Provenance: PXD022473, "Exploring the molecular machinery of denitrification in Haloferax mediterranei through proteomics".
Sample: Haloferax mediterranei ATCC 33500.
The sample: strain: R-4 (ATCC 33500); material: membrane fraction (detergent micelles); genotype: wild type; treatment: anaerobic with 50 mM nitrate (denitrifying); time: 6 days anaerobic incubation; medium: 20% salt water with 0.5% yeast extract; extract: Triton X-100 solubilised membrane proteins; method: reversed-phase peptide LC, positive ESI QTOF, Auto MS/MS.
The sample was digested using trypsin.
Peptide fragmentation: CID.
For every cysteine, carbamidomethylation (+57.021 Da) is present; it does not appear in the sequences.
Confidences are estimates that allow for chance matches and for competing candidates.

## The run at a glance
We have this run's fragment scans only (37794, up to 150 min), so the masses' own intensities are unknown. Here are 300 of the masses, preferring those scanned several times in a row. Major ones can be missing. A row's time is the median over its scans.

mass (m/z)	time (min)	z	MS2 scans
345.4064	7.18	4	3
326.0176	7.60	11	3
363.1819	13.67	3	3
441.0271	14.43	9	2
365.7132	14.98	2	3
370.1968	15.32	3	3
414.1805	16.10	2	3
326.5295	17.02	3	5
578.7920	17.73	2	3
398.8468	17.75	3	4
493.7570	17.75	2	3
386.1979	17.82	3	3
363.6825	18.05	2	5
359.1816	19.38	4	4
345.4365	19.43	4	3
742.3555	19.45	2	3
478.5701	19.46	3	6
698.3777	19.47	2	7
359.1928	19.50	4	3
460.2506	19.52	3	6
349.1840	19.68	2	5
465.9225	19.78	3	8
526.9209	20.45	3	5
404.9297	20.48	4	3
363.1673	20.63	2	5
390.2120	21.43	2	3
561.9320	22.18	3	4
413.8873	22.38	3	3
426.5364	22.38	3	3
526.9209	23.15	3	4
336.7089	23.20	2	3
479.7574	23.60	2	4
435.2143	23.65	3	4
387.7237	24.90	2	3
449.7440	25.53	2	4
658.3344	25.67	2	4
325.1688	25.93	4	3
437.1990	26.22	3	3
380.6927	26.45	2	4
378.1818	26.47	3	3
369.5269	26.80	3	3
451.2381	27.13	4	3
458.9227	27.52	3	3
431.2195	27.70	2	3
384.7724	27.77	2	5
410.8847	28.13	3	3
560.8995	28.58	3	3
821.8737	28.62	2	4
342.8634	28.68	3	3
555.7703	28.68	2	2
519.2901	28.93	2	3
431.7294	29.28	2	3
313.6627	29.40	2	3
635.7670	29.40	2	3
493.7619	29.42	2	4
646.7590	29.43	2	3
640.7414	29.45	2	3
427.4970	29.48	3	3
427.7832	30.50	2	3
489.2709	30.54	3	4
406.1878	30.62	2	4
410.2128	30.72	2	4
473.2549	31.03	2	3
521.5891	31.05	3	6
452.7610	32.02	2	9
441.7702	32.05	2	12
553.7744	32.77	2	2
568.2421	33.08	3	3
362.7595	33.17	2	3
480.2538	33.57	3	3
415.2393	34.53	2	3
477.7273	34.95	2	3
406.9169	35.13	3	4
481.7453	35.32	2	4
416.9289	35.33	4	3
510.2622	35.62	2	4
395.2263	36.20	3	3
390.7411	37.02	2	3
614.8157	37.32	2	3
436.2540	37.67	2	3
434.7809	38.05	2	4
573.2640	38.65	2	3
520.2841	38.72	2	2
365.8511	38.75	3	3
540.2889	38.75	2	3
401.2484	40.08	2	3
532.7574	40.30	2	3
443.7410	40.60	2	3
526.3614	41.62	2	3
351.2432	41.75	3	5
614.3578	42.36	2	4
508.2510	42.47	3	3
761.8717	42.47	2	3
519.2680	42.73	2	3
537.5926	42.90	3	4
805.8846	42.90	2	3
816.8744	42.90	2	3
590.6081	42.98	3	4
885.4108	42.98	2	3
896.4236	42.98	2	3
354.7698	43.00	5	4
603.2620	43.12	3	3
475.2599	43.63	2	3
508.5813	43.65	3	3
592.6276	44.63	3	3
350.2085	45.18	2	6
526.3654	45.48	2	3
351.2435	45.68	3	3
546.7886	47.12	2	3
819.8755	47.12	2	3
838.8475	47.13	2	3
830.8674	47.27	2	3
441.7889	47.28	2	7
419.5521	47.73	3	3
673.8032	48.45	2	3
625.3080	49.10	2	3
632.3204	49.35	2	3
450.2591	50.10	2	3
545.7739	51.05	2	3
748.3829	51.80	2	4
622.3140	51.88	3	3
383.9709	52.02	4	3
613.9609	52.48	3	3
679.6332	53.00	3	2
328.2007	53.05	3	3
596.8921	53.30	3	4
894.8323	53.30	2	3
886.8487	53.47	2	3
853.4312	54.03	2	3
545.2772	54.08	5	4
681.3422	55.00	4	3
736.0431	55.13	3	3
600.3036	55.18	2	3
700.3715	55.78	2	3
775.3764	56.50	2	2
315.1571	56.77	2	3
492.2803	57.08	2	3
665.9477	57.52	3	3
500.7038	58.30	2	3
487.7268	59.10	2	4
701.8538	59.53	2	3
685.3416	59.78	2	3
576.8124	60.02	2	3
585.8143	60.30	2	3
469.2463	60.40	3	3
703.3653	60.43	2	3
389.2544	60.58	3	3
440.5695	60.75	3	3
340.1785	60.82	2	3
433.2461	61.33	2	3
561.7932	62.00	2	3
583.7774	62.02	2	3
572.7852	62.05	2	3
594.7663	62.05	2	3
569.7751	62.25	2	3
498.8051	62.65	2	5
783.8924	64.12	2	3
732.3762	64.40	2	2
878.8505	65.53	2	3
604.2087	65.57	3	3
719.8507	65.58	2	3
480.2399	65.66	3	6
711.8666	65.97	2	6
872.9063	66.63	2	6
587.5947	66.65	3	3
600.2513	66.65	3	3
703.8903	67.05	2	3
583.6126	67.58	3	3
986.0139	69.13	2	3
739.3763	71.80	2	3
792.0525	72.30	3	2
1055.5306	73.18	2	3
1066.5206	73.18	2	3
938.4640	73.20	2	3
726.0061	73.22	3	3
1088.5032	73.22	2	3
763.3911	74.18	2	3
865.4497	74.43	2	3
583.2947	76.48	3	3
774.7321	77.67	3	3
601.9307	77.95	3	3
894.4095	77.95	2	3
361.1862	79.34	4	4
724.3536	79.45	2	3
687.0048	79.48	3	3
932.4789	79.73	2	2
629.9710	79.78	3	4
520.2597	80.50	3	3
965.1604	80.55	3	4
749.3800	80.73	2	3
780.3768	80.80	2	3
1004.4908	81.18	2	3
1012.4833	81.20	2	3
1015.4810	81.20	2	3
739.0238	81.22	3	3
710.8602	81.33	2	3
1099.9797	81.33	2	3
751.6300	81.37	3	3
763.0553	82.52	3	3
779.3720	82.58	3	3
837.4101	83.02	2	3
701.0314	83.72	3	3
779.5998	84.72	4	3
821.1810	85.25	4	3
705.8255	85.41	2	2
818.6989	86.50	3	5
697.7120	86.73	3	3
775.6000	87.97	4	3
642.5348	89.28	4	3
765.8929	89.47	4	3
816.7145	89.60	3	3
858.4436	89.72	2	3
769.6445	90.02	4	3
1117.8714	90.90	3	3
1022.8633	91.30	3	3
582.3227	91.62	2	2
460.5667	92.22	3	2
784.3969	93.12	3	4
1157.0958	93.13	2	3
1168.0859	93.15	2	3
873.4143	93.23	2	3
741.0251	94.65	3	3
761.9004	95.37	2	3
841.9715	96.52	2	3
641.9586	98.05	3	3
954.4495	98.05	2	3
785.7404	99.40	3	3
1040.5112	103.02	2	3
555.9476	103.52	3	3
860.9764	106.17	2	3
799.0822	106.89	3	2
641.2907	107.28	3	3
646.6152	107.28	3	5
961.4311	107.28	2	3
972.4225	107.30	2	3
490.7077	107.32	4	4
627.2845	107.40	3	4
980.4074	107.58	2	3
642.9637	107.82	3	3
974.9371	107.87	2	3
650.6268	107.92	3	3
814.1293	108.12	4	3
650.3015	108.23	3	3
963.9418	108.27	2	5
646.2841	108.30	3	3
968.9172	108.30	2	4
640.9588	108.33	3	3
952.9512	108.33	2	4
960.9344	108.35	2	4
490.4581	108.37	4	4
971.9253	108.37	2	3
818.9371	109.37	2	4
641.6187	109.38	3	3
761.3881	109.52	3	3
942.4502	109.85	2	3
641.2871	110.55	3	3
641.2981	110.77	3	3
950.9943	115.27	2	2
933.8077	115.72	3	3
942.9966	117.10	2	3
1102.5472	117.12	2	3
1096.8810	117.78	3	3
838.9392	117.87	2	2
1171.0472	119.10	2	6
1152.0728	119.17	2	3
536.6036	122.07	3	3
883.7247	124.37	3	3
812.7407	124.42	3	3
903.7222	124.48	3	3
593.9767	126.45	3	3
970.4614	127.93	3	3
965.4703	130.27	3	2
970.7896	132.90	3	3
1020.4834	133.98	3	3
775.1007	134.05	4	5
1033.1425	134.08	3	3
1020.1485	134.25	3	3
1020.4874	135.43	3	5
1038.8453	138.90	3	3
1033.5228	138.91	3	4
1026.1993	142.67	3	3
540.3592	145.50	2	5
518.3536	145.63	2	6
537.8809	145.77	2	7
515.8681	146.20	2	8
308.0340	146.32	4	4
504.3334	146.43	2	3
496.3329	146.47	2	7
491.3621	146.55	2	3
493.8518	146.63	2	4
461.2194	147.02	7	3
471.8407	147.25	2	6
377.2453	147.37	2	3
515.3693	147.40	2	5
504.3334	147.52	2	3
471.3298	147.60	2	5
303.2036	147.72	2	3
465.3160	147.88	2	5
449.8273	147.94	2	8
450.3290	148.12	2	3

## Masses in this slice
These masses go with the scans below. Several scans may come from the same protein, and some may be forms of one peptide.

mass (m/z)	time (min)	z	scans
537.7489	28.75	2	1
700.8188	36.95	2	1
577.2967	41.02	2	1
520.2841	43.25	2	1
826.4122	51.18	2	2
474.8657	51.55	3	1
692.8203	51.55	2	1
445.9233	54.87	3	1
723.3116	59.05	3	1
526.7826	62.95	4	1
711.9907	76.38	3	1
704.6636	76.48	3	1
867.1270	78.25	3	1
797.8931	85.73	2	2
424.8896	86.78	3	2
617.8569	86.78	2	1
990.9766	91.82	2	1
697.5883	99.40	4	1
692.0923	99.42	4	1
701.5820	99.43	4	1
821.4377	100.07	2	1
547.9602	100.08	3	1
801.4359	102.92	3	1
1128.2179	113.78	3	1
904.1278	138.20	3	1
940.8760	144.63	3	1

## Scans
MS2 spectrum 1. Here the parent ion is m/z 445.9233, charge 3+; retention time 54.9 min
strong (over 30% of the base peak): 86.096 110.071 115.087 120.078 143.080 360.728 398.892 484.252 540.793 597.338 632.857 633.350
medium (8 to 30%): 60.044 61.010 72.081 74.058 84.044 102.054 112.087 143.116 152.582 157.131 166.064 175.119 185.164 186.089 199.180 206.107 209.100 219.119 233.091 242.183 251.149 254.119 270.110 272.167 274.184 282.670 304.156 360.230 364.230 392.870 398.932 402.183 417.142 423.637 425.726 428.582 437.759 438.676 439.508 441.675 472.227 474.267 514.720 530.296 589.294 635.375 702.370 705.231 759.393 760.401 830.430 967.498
Annotated peaks: 175.119: y1 +R; 304.156: y2 +E; 152.582: y2^2; 474.267: y4 +GI; 589.294: y5 +D; 702.370: y6 +L; 759.393: y7 +G; 830.430: y8 +A; 967.498: y9 +H; 484.252: y9^2; 540.793: y10^2 +I; 597.338: y11^2 +L; 632.857: y12^2 +A; 143.080: b2 +AA; 115.087: a2; 251.149: internal-IH; 84.044: immonium E-18; 86.096: immonium L/I; 102.054: immonium E; 110.071: immonium H; 112.087: immonium R-17
Possible peptides:
- AALIHAGLDGIER (90%)
Protein: Glutamine synthetase 3 (glnA3, I3R176)

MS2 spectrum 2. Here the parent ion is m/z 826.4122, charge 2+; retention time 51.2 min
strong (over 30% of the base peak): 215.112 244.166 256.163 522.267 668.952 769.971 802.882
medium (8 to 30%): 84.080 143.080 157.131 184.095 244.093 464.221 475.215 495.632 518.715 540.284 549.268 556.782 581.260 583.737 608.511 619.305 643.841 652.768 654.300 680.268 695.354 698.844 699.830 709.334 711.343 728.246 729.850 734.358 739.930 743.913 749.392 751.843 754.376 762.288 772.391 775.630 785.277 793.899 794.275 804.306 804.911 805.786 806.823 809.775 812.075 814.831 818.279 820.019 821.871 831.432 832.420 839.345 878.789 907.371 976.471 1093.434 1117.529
Annotated peaks: no assignments
Possible peptides: unknown

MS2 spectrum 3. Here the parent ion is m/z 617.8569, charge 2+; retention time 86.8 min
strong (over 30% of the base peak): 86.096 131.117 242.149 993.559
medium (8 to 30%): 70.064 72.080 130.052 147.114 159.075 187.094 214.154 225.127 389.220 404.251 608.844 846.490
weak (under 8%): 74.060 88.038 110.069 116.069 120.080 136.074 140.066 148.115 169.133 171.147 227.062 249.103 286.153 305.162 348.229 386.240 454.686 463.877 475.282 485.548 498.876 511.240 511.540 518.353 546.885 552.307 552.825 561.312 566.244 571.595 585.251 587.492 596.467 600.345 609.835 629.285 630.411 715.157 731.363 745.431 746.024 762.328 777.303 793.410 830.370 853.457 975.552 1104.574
Annotated peaks: 147.114: y1 +K; 404.251: y4 +GTV; 630.411: y6 +IL; 745.431: y7 +D; 846.490: y8 +T; 993.559: y9 +F; 561.312: y10^2 +Q; 242.149: b2 +LQ; 389.220: b3 +F; 386.240: y4-18; 975.552: y9-18; 1104.574: y10-17; 552.307: y10-18^2; 225.127: b2-17; 214.154: a2; 608.844: precursor-18^2; 159.075: internal-GT; 72.080: immonium V; 74.060: immonium T; 86.096: immonium L/I; 88.038: immonium D; 120.080: immonium F
Possible peptides:
- LQFTDILGTVK (99%)
Protein: Glutamine synthetase 3 (glnA3, I3R176)

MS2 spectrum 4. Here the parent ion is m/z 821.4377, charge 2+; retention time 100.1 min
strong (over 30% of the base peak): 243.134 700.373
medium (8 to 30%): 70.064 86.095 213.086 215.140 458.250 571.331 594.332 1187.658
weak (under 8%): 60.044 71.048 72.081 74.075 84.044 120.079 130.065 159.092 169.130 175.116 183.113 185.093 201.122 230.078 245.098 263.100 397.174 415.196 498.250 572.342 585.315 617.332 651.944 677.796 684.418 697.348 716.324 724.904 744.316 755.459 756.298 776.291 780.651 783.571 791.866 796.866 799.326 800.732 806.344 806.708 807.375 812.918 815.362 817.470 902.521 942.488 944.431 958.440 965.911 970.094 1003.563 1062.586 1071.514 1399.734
Annotated peaks: 175.116: y1 +R; 458.250: y3 +PW; 571.331: y4 +L; 684.418: y5 +I; 755.459: y6 +A; 902.521: y7 +F; 1003.563: y8 +T; 1187.658: y10 +PS; 594.332: y10^2; 1399.734: y12 +PD; 700.373: y12^2; 243.134: b2 +LE; 958.440: b9; 215.140: a2; 812.918: precursor-17^2; 185.093: internal-PS; 213.086: internal-PD; 397.174: internal-PDPS; 617.332: internal-PSTFAI; 60.044: immonium S; 70.064: immonium P; 84.044: immonium E-18; 86.095: immonium L/I; 120.079: immonium F; 159.092: immonium W
Possible peptides:
- LEPDPSTFAILPWR (99%)
Protein: Glutamine synthetase 3 (glnA3, I3R176)

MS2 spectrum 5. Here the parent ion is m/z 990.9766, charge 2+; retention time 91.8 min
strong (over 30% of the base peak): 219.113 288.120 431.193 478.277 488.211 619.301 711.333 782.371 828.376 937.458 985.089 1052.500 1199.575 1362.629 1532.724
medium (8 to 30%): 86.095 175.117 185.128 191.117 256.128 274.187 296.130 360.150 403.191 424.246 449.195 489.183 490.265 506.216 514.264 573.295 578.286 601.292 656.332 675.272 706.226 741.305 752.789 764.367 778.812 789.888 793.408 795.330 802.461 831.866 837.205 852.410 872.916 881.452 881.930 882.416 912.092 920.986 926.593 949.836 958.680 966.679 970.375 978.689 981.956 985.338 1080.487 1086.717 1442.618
Annotated peaks: 175.117: y1 +R; 274.187: y2 +V; 478.277: y4 +GF; 793.408: y7 +SID; 937.458: y9 +GS; 1052.500: y10 +D; 1199.575: y11 +F; 1362.629: y12 +Y; 1532.724: y14 +GI; 881.930: y16^2 +TE; 219.113: b2 +AF; 449.195: b4 +TE; 506.216: b5 +G; 619.301: b6 +I; 782.371: b7 +Y; 872.916: y16-18^2; 431.193: b4-18; 488.211: b5-18; 601.292: b6-18; 764.367: b7-18; 191.117: a2; 981.956: precursor-18^2; 288.120: internal-TEG; 86.095: immonium L/I
Possible peptides:
- AFTEGIYFDGSSIDGFVR (99%)
Protein: Glutamine synthetase 3 (glnA3, I3R176)

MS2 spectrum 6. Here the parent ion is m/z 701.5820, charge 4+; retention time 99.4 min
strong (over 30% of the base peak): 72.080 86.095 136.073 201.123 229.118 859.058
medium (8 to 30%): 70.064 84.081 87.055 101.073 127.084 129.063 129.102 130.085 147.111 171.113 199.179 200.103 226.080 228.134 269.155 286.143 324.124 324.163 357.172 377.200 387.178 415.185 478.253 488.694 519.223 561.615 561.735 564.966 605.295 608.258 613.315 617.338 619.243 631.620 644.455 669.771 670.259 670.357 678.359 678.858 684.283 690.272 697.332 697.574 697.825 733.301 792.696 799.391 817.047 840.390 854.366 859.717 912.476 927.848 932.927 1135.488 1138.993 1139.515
Annotated peaks: 147.111: y1 +K; 377.200: y3 +TE; 799.391: y7; 912.476: y8 +L; 613.315: y11^2 +QNA; 1138.993: y20^2; 792.696: y21^3 +V; 859.058: y24^3 +GAA; 229.118: b2 +DL; 286.143: b3 +G; 357.172: b4 +A; 129.102: y1-18; 130.085: y1-17; 201.123: a2; 697.332: precursor-17^4; 200.103: internal-GAA; 72.080: immonium V; 84.081: immonium K-17; 86.095: immonium L/I; 87.055: immonium N
Possible peptides:
- DLGAAVDALEEDEVIQNALGEHVTEK with a calcium ion in place of two protons (+37.947 Da) (unlocalised) (40%)
- other (60%)
Protein: Glutamine synthetase 3 (glnA3, I3R176), if the peptide is right

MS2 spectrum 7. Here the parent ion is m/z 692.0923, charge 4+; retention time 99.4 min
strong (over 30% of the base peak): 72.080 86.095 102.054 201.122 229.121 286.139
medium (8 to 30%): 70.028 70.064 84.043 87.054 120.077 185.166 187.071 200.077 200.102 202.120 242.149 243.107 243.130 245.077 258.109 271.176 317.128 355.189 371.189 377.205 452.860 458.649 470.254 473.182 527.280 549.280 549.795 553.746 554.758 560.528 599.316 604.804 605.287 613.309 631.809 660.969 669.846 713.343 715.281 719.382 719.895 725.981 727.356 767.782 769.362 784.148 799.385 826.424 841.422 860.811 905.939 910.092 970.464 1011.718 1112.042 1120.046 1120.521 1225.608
Annotated peaks: 377.205: y3 +TEK; 799.385: y7; 549.280: y10^2 +NAL; 1225.608: y11 +Q; 613.309: y11^2; 669.846: y12^2 +I; 719.382: y13^2 +V; 841.422: y15^2 +DE; 905.939: y16^2 +E; 970.464: y17^2 +E; 1120.046: y20^2 +DAL; 229.121: b2 +DL; 286.139: b3 +G; 527.280: b6 +AAV; 713.343: b8 +DA; 826.424: b9 +L; 604.804: y11-17^2; 201.122: a2; 187.071: internal-DA; 200.102: internal-GAA; 242.149: internal-IQ; 243.107: internal-QN; 243.130: internal-LE; 245.077: internal-ED; 371.189: internal-ALGE; 473.182: internal-EDEV; 72.080: immonium V; 84.043: immonium E-18; 86.095: immonium L/I; 87.054: immonium N; 102.054: immonium E
Possible peptides:
- DLGAAVDALEEDEVIQNALGEHVTEK (99%)
Protein: Glutamine synthetase 3 (glnA3, I3R176)

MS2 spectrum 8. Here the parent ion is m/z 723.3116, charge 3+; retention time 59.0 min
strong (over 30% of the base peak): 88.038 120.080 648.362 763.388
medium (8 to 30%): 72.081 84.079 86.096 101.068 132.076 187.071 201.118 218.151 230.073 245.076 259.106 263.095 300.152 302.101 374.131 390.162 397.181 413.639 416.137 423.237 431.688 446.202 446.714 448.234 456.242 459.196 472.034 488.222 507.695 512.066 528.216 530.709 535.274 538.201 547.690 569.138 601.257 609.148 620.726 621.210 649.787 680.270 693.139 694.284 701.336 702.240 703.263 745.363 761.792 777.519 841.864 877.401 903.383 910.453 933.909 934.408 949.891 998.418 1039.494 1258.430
Annotated peaks: 218.151: y2 +AK; 448.234: y4 +ET; 535.274: y5 +S; 648.362: y6 +L; 763.388: y7 +D; 910.453: y8 +F; 1039.494: y9 +E; 933.909: y17^2; 998.418: y18^2 +E; 302.101: b3 +DGE; 416.137: b4 +N; 507.695: b10^2; 703.263: b13^2 +DEF; 745.363: y7-18; 620.726: b12-18^2; 621.210: b12-17^2; 88.038: a1; 187.071: internal-GE; 245.076: internal-DE; 86.096: immonium L/I; 120.080: immonium F; 934.408: y17^2+i
Possible peptides:
- DGENAFHDGADEFDLSETAK (99%)
Protein: Glutamine synthetase 3 (glnA3, I3R176)

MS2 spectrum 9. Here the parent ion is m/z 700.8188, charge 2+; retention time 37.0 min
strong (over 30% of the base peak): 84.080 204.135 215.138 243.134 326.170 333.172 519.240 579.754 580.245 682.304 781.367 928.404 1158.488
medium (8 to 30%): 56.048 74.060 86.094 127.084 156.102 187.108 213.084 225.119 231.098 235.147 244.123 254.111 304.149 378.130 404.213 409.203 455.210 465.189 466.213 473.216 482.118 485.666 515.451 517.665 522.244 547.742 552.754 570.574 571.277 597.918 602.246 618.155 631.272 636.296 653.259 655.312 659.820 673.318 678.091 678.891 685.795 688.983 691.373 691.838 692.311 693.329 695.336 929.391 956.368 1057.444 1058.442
Annotated peaks: 204.135: y2 +GK; 333.172: y3 +E; 404.213: y4 +A; 519.240: y5 +D; 682.304: y6 +Y; 781.367: y7 +V; 928.404: y8 +M(ox); 1057.444: y9 +E; 1158.488: y10 +T; 579.754: y10^2; 636.296: y11^2 +I; 243.134: b2 +EI; 473.216: b4 +TE; 187.108: y2-17; 326.170: b3-18; 455.210: b4-18; 602.246: b5-18; 215.138: a2; 692.311: precursor-17^2; 231.098: internal-TE; 378.130: internal-TEM(ox); 74.060: immonium T; 84.080: immonium K-17; 86.094: immonium L/I; 1058.442: y9+i
Possible peptides:
- EITEM(ox)VYDAEGK (99%)
Protein: Complex I NDUFA9 subunit family protein (HFX_2262, I3R6U0)

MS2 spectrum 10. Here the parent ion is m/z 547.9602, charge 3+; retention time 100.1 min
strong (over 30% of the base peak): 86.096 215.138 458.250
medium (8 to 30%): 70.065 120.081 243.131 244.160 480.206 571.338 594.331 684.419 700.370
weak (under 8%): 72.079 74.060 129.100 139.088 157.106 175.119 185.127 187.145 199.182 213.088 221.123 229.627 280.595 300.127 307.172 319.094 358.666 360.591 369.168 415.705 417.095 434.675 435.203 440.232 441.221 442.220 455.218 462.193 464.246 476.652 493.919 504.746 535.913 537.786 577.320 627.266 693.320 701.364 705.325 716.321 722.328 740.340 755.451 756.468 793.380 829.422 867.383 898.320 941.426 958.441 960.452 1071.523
The same neutral mass as scan 4, in a different charge state and at about the same time. Shared peaks include scan 4's b9, y1, y3, y4, y5, y6, y10^2 and y12^2.
Annotated peaks: 175.119: y1 +R; 458.250: y3 +PW; 229.627: y3^2; 571.338: y4 +L; 684.419: y5 +I; 755.451: y6 +A; 594.331: y10^2; 700.370: y12^2 +PD; 243.131: b2 +LE; 455.218: b4 +PD; 740.340: b7 +PST; 958.441: b9 +FA; 1071.523: b10 +I; 157.106: y1-18; 441.221: y3-17; 722.328: b7-18; 215.138: a2; 185.127: internal-AI; 213.088: internal-PD; 70.065: immonium P; 74.060: immonium T; 86.096: immonium L/I; 120.081: immonium F
Possible peptides:
- LEPDPSTFAILPWR (99%)
Protein: Glutamine synthetase 3 (glnA3, I3R176)

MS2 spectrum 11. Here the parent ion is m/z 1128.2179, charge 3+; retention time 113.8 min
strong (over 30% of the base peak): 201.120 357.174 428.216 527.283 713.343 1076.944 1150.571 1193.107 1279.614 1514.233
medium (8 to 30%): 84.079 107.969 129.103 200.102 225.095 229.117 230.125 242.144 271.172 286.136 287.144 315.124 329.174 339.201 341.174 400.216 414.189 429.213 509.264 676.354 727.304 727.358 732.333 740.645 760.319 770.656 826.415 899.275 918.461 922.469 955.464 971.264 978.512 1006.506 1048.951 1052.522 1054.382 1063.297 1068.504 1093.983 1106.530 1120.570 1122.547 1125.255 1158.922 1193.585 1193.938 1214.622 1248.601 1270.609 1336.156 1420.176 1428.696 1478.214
Annotated peaks: no assignments
Possible peptides: no reliable match

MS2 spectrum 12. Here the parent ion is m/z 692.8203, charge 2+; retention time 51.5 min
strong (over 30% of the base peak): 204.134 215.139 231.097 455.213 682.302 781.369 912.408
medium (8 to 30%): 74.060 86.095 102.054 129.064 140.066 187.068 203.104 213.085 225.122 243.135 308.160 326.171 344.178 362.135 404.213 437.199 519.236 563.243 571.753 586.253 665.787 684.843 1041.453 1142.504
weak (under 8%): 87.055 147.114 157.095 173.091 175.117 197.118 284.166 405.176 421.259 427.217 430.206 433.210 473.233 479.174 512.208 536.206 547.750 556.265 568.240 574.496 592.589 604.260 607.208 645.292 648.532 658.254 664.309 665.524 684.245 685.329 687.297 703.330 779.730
Against scan 9, this peptide measures about 16.00 Da lighter. Shared peaks include that scan's b2, y2, y4, y5, y6 and y7. Moved by the same mass, divided by the ion's charge: that scan's y8 to 912.408, y9 to 1041.453, y10 to 1142.504, y10^2 to 571.753.
Annotated peaks: 147.114: y1 +K; 204.134: y2 +G; 404.213: y4 +AE; 519.236: y5 +D; 682.302: y6 +Y; 781.369: y7 +V; 912.408: y8 +M; 1041.453: y9 +E; 1142.504: y10 +T; 571.753: y10^2; 243.135: b2 +EI; 344.178: b3 +T; 473.233: b4 +E; 604.260: b5 +M; 703.330: b6 +V; 563.243: y10-17^2; 225.122: b2-18; 326.171: b3-18; 455.213: b4-18; 586.253: b5-18; 685.329: b6-18; 102.054: a1; 215.139: a2; 213.085: internal-TE-18; 231.097: internal-TE; 362.135: internal-TEM; 479.174: internal-YDAE; 74.060: immonium T; 86.095: immonium L/I
Possible peptides:
- EITEMVYDAEGK (99%)
Protein: Complex I NDUFA9 subunit family protein (HFX_2262, I3R6U0)

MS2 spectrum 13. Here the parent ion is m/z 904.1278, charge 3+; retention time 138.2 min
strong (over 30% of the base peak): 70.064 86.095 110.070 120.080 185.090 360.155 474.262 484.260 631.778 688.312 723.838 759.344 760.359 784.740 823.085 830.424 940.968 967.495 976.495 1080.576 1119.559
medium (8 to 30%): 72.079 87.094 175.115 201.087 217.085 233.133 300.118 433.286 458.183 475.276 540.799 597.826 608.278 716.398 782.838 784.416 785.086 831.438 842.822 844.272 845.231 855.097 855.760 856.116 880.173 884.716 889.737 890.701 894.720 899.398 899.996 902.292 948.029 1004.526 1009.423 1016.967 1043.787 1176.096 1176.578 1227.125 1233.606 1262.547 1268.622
Compared with scan 1, the neutral mass is about 1374.61 Da heavier. Shared peaks include scan 1's y4, y8, y9, y9^2 and y10^2.
Annotated peaks: 474.262: y4; 830.424: y8; 967.495: y9 +H; 484.260: y9^2; 1080.576: y10 +I; 540.799: y10^2; 1176.096: y22^2; 1233.606: y23^2 +D; 855.097: y24^3 +P; 360.155: b3 +FPD; 1262.547: b11; 940.968: b17^2; 976.495: b18^2 +A; 1268.622: b24^2; 716.398: y14-17^2; 185.090: internal-PS; 300.118: internal-DPS; 70.064: immonium P; 86.095: immonium L/I; 110.070: immonium H; 120.080: immonium F
Possible peptides:
- FPDPSCNPYLALAALIHAGLDGIER (85%)
- other (15%)
Protein: Glutamine synthetase 3 (glnA3, I3R176)

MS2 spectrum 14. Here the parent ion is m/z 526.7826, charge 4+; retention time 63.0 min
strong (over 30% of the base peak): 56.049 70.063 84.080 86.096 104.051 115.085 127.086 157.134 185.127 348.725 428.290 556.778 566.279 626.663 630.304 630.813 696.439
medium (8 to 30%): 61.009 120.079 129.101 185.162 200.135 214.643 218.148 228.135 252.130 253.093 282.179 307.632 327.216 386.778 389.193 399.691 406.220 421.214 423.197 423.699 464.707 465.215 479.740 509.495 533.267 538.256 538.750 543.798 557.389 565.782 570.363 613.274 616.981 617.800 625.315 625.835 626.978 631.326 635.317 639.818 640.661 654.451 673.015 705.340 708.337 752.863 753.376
Annotated peaks: 218.148: y2 +AK; 428.290: y4 +PI; 696.439: y6 +PK(carb); 348.725: y6^2; 616.981: y16^3; 640.661: y17^3 +A; 185.127: b2 +AI; 708.337: b7; 479.740: b9^2 +LH; 565.782: b11^2 +AT; 753.376: b14^2 +FMP; 129.101: y1-18; 556.778: b11-18^2; 630.304: b12-18^2; 157.134: a2; 253.093: internal-HD; 282.179: internal-PIA; 70.063: immonium P; 84.080: immonium K-17; 86.096: immonium L/I; 104.051: immonium M; 120.079: immonium F
Possible peptides:
- AIAAEHDLHATFMPK(carb)PIAK (90%)
Protein: Glutamine synthetase 3 (glnA3, I3R176)

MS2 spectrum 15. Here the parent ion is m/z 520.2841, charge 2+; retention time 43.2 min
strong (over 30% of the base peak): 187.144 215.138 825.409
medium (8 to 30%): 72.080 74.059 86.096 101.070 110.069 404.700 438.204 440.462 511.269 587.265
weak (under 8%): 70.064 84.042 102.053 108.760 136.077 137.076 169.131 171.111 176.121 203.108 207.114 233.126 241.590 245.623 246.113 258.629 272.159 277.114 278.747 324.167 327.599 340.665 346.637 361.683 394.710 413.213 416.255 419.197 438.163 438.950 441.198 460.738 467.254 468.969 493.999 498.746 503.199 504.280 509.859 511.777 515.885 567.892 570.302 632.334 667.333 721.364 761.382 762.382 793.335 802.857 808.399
Annotated peaks: 504.280: y4; 667.333: y5 +Y; 825.409: y7 +GT; 413.213: y7^2; 215.138: b2 +TL; 272.159: b3 +G; 808.399: y7-17; 404.700: y7-17^2; 460.738: y8-18^2; 74.059: a1; 187.144: a2; 511.269: precursor-18^2; 171.111: internal-LG; 86.096: immonium L/I; 136.077: immonium Y
Possible peptides:
- TLGTYLSER (85%)
- other (15%)
Protein: Complex I NDUFA9 subunit family protein (HFX_2262, I3R6U0)

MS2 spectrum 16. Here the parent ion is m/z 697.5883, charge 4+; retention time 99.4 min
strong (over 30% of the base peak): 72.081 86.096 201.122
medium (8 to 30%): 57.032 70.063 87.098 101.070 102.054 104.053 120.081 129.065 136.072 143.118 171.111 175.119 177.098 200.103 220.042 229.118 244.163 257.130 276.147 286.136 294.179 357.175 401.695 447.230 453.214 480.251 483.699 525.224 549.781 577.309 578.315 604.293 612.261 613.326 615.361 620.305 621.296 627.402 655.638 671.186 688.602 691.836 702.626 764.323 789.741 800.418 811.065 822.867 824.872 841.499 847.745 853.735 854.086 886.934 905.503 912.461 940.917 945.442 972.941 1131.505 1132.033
Annotated peaks: no assignments
Possible peptides: unknown

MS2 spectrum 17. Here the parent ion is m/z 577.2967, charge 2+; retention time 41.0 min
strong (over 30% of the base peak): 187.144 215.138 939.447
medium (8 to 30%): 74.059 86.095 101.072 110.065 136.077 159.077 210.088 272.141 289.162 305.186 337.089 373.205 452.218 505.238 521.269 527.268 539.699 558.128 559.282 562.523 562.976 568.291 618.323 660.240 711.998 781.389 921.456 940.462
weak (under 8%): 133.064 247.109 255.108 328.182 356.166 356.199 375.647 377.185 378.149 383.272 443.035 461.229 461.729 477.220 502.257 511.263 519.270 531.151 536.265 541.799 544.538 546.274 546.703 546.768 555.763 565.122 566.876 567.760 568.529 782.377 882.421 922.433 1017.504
Annotated peaks: 289.162: y2 +RN; 505.238: y4 +SE; 618.323: y5 +L; 781.389: y6 +Y; 882.421: y7 +T; 939.447: y8 +G; 215.138: b2 +TL; 373.205: b4 +GT; 536.265: b5 +Y; 511.263: b9^2; 921.456: y8-18; 922.433: y8-17; 461.229: y8-18^2; 502.257: b9-18^2; 74.059: a1; 187.144: a2; 568.291: precursor-18^2; 159.077: internal-GT; 86.095: immonium L/I; 136.077: immonium Y; 461.729: y8-18^2+i
Possible peptides:
- TLGTYLSERN (99%)
Protein: Complex I NDUFA9 subunit family protein (HFX_2262, I3R6U0)

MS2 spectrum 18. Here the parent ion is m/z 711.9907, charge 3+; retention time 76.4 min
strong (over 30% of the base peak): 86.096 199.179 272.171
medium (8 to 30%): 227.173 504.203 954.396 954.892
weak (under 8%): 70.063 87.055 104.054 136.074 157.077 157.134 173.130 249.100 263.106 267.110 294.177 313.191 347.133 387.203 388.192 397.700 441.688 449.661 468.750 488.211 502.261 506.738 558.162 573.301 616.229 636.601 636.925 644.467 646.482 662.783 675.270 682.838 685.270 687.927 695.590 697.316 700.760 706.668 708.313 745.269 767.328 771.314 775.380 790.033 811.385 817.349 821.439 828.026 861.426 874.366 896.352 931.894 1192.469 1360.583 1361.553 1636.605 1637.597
Annotated peaks: no assignments
Possible peptides: none found

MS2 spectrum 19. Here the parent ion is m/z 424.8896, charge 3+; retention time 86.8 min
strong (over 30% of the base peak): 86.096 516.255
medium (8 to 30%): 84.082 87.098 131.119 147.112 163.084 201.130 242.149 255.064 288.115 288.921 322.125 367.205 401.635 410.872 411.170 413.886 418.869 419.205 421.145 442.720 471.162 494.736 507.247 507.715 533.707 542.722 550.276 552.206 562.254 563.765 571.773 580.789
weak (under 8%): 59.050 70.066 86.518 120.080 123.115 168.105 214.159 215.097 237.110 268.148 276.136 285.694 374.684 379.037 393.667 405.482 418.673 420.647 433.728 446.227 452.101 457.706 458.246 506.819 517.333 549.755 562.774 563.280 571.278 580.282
Against scan 3, this peptide measures about 37.95 Da heavier. Shared peaks include scan 3's b2 and y1. Moved by the same mass, divided by the ion's charge: that scan's y10^2 to 580.282.
Annotated peaks: 147.112: y1 +K; 517.333: y5; 442.720: y8^2 +TD(ca)I; 516.255: y9^2 +F; 580.282: y10^2 +Q; 242.149: b2 +LQ; 507.247: y9-18^2; 571.278: y10-18^2; 571.773: y10-17^2; 419.205: precursor-17^3; 86.096: immonium L/I; 120.080: immonium F; 87.098: immonium L/I+i
Possible peptides:
- LQFTDILGTVK, carrying a calcium ion in place of two protons (+37.947 Da) at an undetermined site (90%)
Protein: Glutamine synthetase 3 (glnA3, I3R176)

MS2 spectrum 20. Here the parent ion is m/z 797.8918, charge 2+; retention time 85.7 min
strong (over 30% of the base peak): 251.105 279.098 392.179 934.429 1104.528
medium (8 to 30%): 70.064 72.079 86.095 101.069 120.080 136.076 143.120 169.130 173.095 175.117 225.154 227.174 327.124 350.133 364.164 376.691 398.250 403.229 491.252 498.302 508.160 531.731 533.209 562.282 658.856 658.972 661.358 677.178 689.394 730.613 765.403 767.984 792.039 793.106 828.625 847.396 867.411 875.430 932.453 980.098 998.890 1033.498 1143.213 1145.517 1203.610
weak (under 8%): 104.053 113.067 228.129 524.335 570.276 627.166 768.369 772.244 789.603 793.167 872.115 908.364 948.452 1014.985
Annotated peaks: 175.117: y1 +R; 403.229: y3 +ID; 847.396: y6 +EWE; 934.429: y7 +S; 1033.498: y8 +V; 1104.528: y9 +A; 1203.610: y10 +V; 658.856: y11^2 +L; 279.098: b2 +DY; 392.179: b3 +L; 491.252: b4 +V; 562.282: b5 +A; 661.358: b6 +V; 251.105: a2; 72.079: immonium V; 86.095: immonium L/I; 136.076: immonium Y
Possible peptides:
- DYLVAVSEWEIDR (99%)
Protein: Glutamine synthetase 3 (glnA3, I3R176)

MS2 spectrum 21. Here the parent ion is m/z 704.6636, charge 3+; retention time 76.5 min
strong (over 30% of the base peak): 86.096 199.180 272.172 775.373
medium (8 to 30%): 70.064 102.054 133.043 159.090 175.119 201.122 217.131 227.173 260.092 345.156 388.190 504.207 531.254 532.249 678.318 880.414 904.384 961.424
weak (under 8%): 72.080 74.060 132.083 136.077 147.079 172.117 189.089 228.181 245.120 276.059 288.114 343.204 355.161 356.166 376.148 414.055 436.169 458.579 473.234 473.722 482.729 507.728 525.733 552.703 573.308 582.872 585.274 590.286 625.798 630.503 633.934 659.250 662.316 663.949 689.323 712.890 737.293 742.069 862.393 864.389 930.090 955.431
Annotated peaks: 175.119: y1 +R; 272.172: y2 +P; 531.254: y5 +SGD; 678.318: y6 +F; 775.373: y7 +P; 388.190: y7^2; 961.424: y9 +GE; 625.798: y12^2 +TST; 227.173: b2 +LI; 199.180: a2; 504.207: internal-PFSGD; 70.064: immonium P; 72.080: immonium V; 74.060: immonium T; 86.096: immonium L/I; 102.054: immonium E; 133.043: immonium C(cam)
Possible peptides:
- LICDVFNTSTGEPFSGDPR (90%)
Protein: Glutamine synthetase 3 (glnA3, I3R176)

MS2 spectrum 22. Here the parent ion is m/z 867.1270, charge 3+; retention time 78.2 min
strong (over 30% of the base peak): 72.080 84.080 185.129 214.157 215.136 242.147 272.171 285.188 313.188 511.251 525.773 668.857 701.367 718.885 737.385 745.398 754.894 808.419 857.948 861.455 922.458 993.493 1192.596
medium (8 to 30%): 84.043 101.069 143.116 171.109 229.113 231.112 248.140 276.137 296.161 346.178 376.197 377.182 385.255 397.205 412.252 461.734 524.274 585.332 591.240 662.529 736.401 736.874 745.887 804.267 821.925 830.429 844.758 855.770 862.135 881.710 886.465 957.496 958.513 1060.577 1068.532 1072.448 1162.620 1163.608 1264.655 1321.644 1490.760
Annotated peaks: 397.205: y3 +SYK; 511.251: y4 +N; 808.419: y7 +PTV; 922.458: y8 +N; 461.734: y8^2; 993.493: y9 +A; 1163.608: y11 +AV; 1264.655: y12 +T; 1162.620: y23^2; 276.137: b2 +QF; 377.182: b3 +T; 1068.532: b10; 718.885: b14^2; 525.773: b10-18^2; 1490.760: b15-17; 745.398: b15-18^2; 745.887: b15-17^2; 101.069: a1; 248.140: a2; 861.455: precursor-17^3; 72.080: immonium V; 84.043: immonium E-18; 84.080: immonium K-17
Possible peptides:
- QFTAGILEHAPAVTAVANPTVNSYK (90%)
Protein: Glutamine synthetase 3 (glnA3, I3R176)
Likely co-fragmented peptide: QLAVEAYADSVEALPR, charge 2, m/z 866.44; its peaks: 242.147: b2; 272.171: y2; 313.188: b3; 385.255: y3; 412.252: b4; 585.332: y5; 886.465: y8; 957.496: y9

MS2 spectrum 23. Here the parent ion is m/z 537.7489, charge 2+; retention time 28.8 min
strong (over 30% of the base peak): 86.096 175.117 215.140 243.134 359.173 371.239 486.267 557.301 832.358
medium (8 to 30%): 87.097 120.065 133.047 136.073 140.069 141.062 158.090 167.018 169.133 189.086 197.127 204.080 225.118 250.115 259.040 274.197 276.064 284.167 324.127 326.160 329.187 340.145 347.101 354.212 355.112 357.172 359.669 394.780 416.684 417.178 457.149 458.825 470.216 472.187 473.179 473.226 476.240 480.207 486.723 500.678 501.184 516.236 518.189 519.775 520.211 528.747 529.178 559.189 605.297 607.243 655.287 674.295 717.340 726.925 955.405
Annotated peaks: 175.117: y1 +R; 371.239: y3 +PV; 486.267: y4 +D; 557.301: y5 +A; 717.340: y6 +C; 359.173: y6^2; 832.358: y7 +D; 416.684: y7^2; 473.226: y8^2 +L; 243.134: b2 +EL; 518.189: b4 +DC; 158.090: y1-17; 354.212: y3-17; 340.145: b3-18; 215.140: a2; 528.747: precursor-18^2; 169.133: internal-PV-28; 197.127: internal-PV; 276.064: internal-DC; 347.101: internal-DCA; 86.096: immonium L/I
Possible peptides:
- ELDCADPVR (99%)
Protein: Glutamine synthetase 3 (glnA3, I3R176)

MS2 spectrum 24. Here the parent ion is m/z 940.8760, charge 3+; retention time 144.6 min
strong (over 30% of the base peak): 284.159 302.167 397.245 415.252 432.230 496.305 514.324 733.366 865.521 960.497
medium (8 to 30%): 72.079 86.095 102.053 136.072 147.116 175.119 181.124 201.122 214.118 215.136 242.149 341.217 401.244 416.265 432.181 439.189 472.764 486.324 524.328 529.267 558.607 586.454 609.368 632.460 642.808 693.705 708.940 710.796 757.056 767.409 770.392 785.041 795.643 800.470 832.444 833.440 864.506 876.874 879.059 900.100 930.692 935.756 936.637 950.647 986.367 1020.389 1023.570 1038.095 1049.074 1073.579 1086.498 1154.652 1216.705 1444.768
Annotated peaks: 432.230: y4; 733.366: y7 +PGF; 832.444: y8 +V; 960.497: y10 +GA; 1073.579: y11 +L; 1049.074: y22^2; 201.122: b2 +SI; 302.167: b3 +T; 415.252: b4 +I; 514.324: b5 +V; 284.159: b3-18; 397.245: b4-18; 496.305: b5-18; 486.324: a5; 215.136: internal-IT; 242.149: internal-LAG; 341.217: internal-GIGL; 72.079: immonium V; 86.095: immonium L/I
Possible peptides:
- SITIVPLPMALAGIGLTVLGAVPGFPMGK (90%)
Protein: Complex I NDUFA9 subunit family protein (HFX_2262, I3R6U0)

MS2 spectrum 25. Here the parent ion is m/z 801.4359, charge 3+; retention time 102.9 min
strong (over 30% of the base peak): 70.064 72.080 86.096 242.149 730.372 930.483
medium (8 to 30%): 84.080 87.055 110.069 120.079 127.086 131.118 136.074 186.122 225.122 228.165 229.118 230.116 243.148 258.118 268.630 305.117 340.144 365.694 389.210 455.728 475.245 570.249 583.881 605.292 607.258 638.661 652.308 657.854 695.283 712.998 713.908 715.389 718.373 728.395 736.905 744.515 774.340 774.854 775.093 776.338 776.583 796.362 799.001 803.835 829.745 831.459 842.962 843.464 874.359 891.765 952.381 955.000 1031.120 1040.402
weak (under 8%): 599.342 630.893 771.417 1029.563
Annotated peaks: 475.245: y4; 730.372: y7 +PAS; 365.694: y7^2; 843.464: y8 +I; 930.483: y9 +S; 1029.563: y10 +V; 657.854: y12^2 +K(carb)N; 842.962: y16^2; 242.149: b2 +LQ; 605.292: b5 +FTD; 718.373: b6 +I; 831.459: b7 +L; 736.905: b13^2; 225.122: b2-17; 728.395: b13-17^2; 771.417: b14-18^2; 229.118: internal-DI; 70.064: immonium P; 72.080: immonium V; 84.080: immonium K-17; 86.096: immonium L/I; 87.055: immonium N; 120.079: immonium F
Possible peptides:
- LQFTDILGTVK(carb)NVSIPASQAEK (40%)
- other (60%)
Protein: Glutamine synthetase 3 (glnA3, I3R176), if the peptide is right

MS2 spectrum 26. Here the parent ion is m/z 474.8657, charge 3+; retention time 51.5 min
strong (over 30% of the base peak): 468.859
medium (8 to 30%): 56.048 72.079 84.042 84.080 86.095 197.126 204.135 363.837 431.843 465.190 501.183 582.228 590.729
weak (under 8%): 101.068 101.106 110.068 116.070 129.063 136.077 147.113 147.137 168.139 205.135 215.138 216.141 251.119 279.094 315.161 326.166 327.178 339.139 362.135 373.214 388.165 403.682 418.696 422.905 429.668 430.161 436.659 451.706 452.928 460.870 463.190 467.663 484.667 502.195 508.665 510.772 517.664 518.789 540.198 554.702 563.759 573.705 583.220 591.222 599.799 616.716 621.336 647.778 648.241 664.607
Annotated peaks: no assignments
Possible peptides: unidentified

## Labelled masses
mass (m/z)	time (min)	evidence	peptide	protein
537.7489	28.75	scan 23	ELDCADPVR	glnA3
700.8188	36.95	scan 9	EITEM(ox)VYDAEGK	Complex I NDUFA9 subunit family protein (I3R6U0)
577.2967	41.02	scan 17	TLGTYLSERN	Complex I NDUFA9 subunit family protein (I3R6U0)
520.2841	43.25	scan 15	TLGTYLSER	Complex I NDUFA9 subunit family protein (I3R6U0)
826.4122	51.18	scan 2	unassigned	-
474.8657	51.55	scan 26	unassigned	-
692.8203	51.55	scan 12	EITEMVYDAEGK	Complex I NDUFA9 subunit family protein (I3R6U0)
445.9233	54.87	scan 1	AALIHAGLDGIER	glnA3
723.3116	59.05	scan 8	DGENAFHDGADEFDLSETAK	glnA3
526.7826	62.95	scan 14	AIAAEHDLHATFMPK(carb)PIAK	glnA3
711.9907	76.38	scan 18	unassigned	-
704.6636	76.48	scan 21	LICDVFNTSTGEPFSGDPR	glnA3
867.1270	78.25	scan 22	QFTAGILEHAPAVTAVANPTVNSYK	glnA3
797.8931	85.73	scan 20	DYLVAVSEWEIDR	glnA3
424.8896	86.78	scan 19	LQFTDILGTVK + a calcium ion in place of two protons (+37.947 Da) (site open)	glnA3
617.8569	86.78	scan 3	LQFTDILGTVK	glnA3
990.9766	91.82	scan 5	AFTEGIYFDGSSIDGFVR	glnA3
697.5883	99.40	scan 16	unassigned	-
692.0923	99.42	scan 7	DLGAAVDALEEDEVIQNALGEHVTEK	glnA3
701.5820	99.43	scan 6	DLGAAVDALEEDEVIQNALGEHVTEK, carrying a calcium ion in place of two protons (+37.947 Da) at an undetermined site (only a guess)	glnA3, if the peptide is right
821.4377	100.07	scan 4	LEPDPSTFAILPWR	glnA3
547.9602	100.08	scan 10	LEPDPSTFAILPWR	glnA3
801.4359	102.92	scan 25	LQFTDILGTVK(carb)NVSIPASQAEK (only a guess)	glnA3, if the peptide is right
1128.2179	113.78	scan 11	unassigned	-
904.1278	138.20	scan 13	FPDPSCNPYLALAALIHAGLDGIER	glnA3
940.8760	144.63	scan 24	SITIVPLPMALAGIGLTVLGAVPGFPMGK	Complex I NDUFA9 subunit family protein (I3R6U0)

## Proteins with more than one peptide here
- Scans 1, 3, 4, 5, 7, 8, 10, 13, 14, 19, 20, 21, 22 and 23: 12 peptides of Glutamine synthetase 3 (glnA3, I3R176). These scans cover residues 33-43, 55-72, 80-93, 103-121, 231-249, 264-308, 348-381, 403-428 and 439-451 of its 456 residues. Scans 6 and 25 may belong here too.
- Scans 9, 12, 15, 17 and 24: 4 peptides of Complex I NDUFA9 subunit family protein (HFX_2262, I3R6U0). These scans cover residues 223-263 and 292-301 of its 301 residues.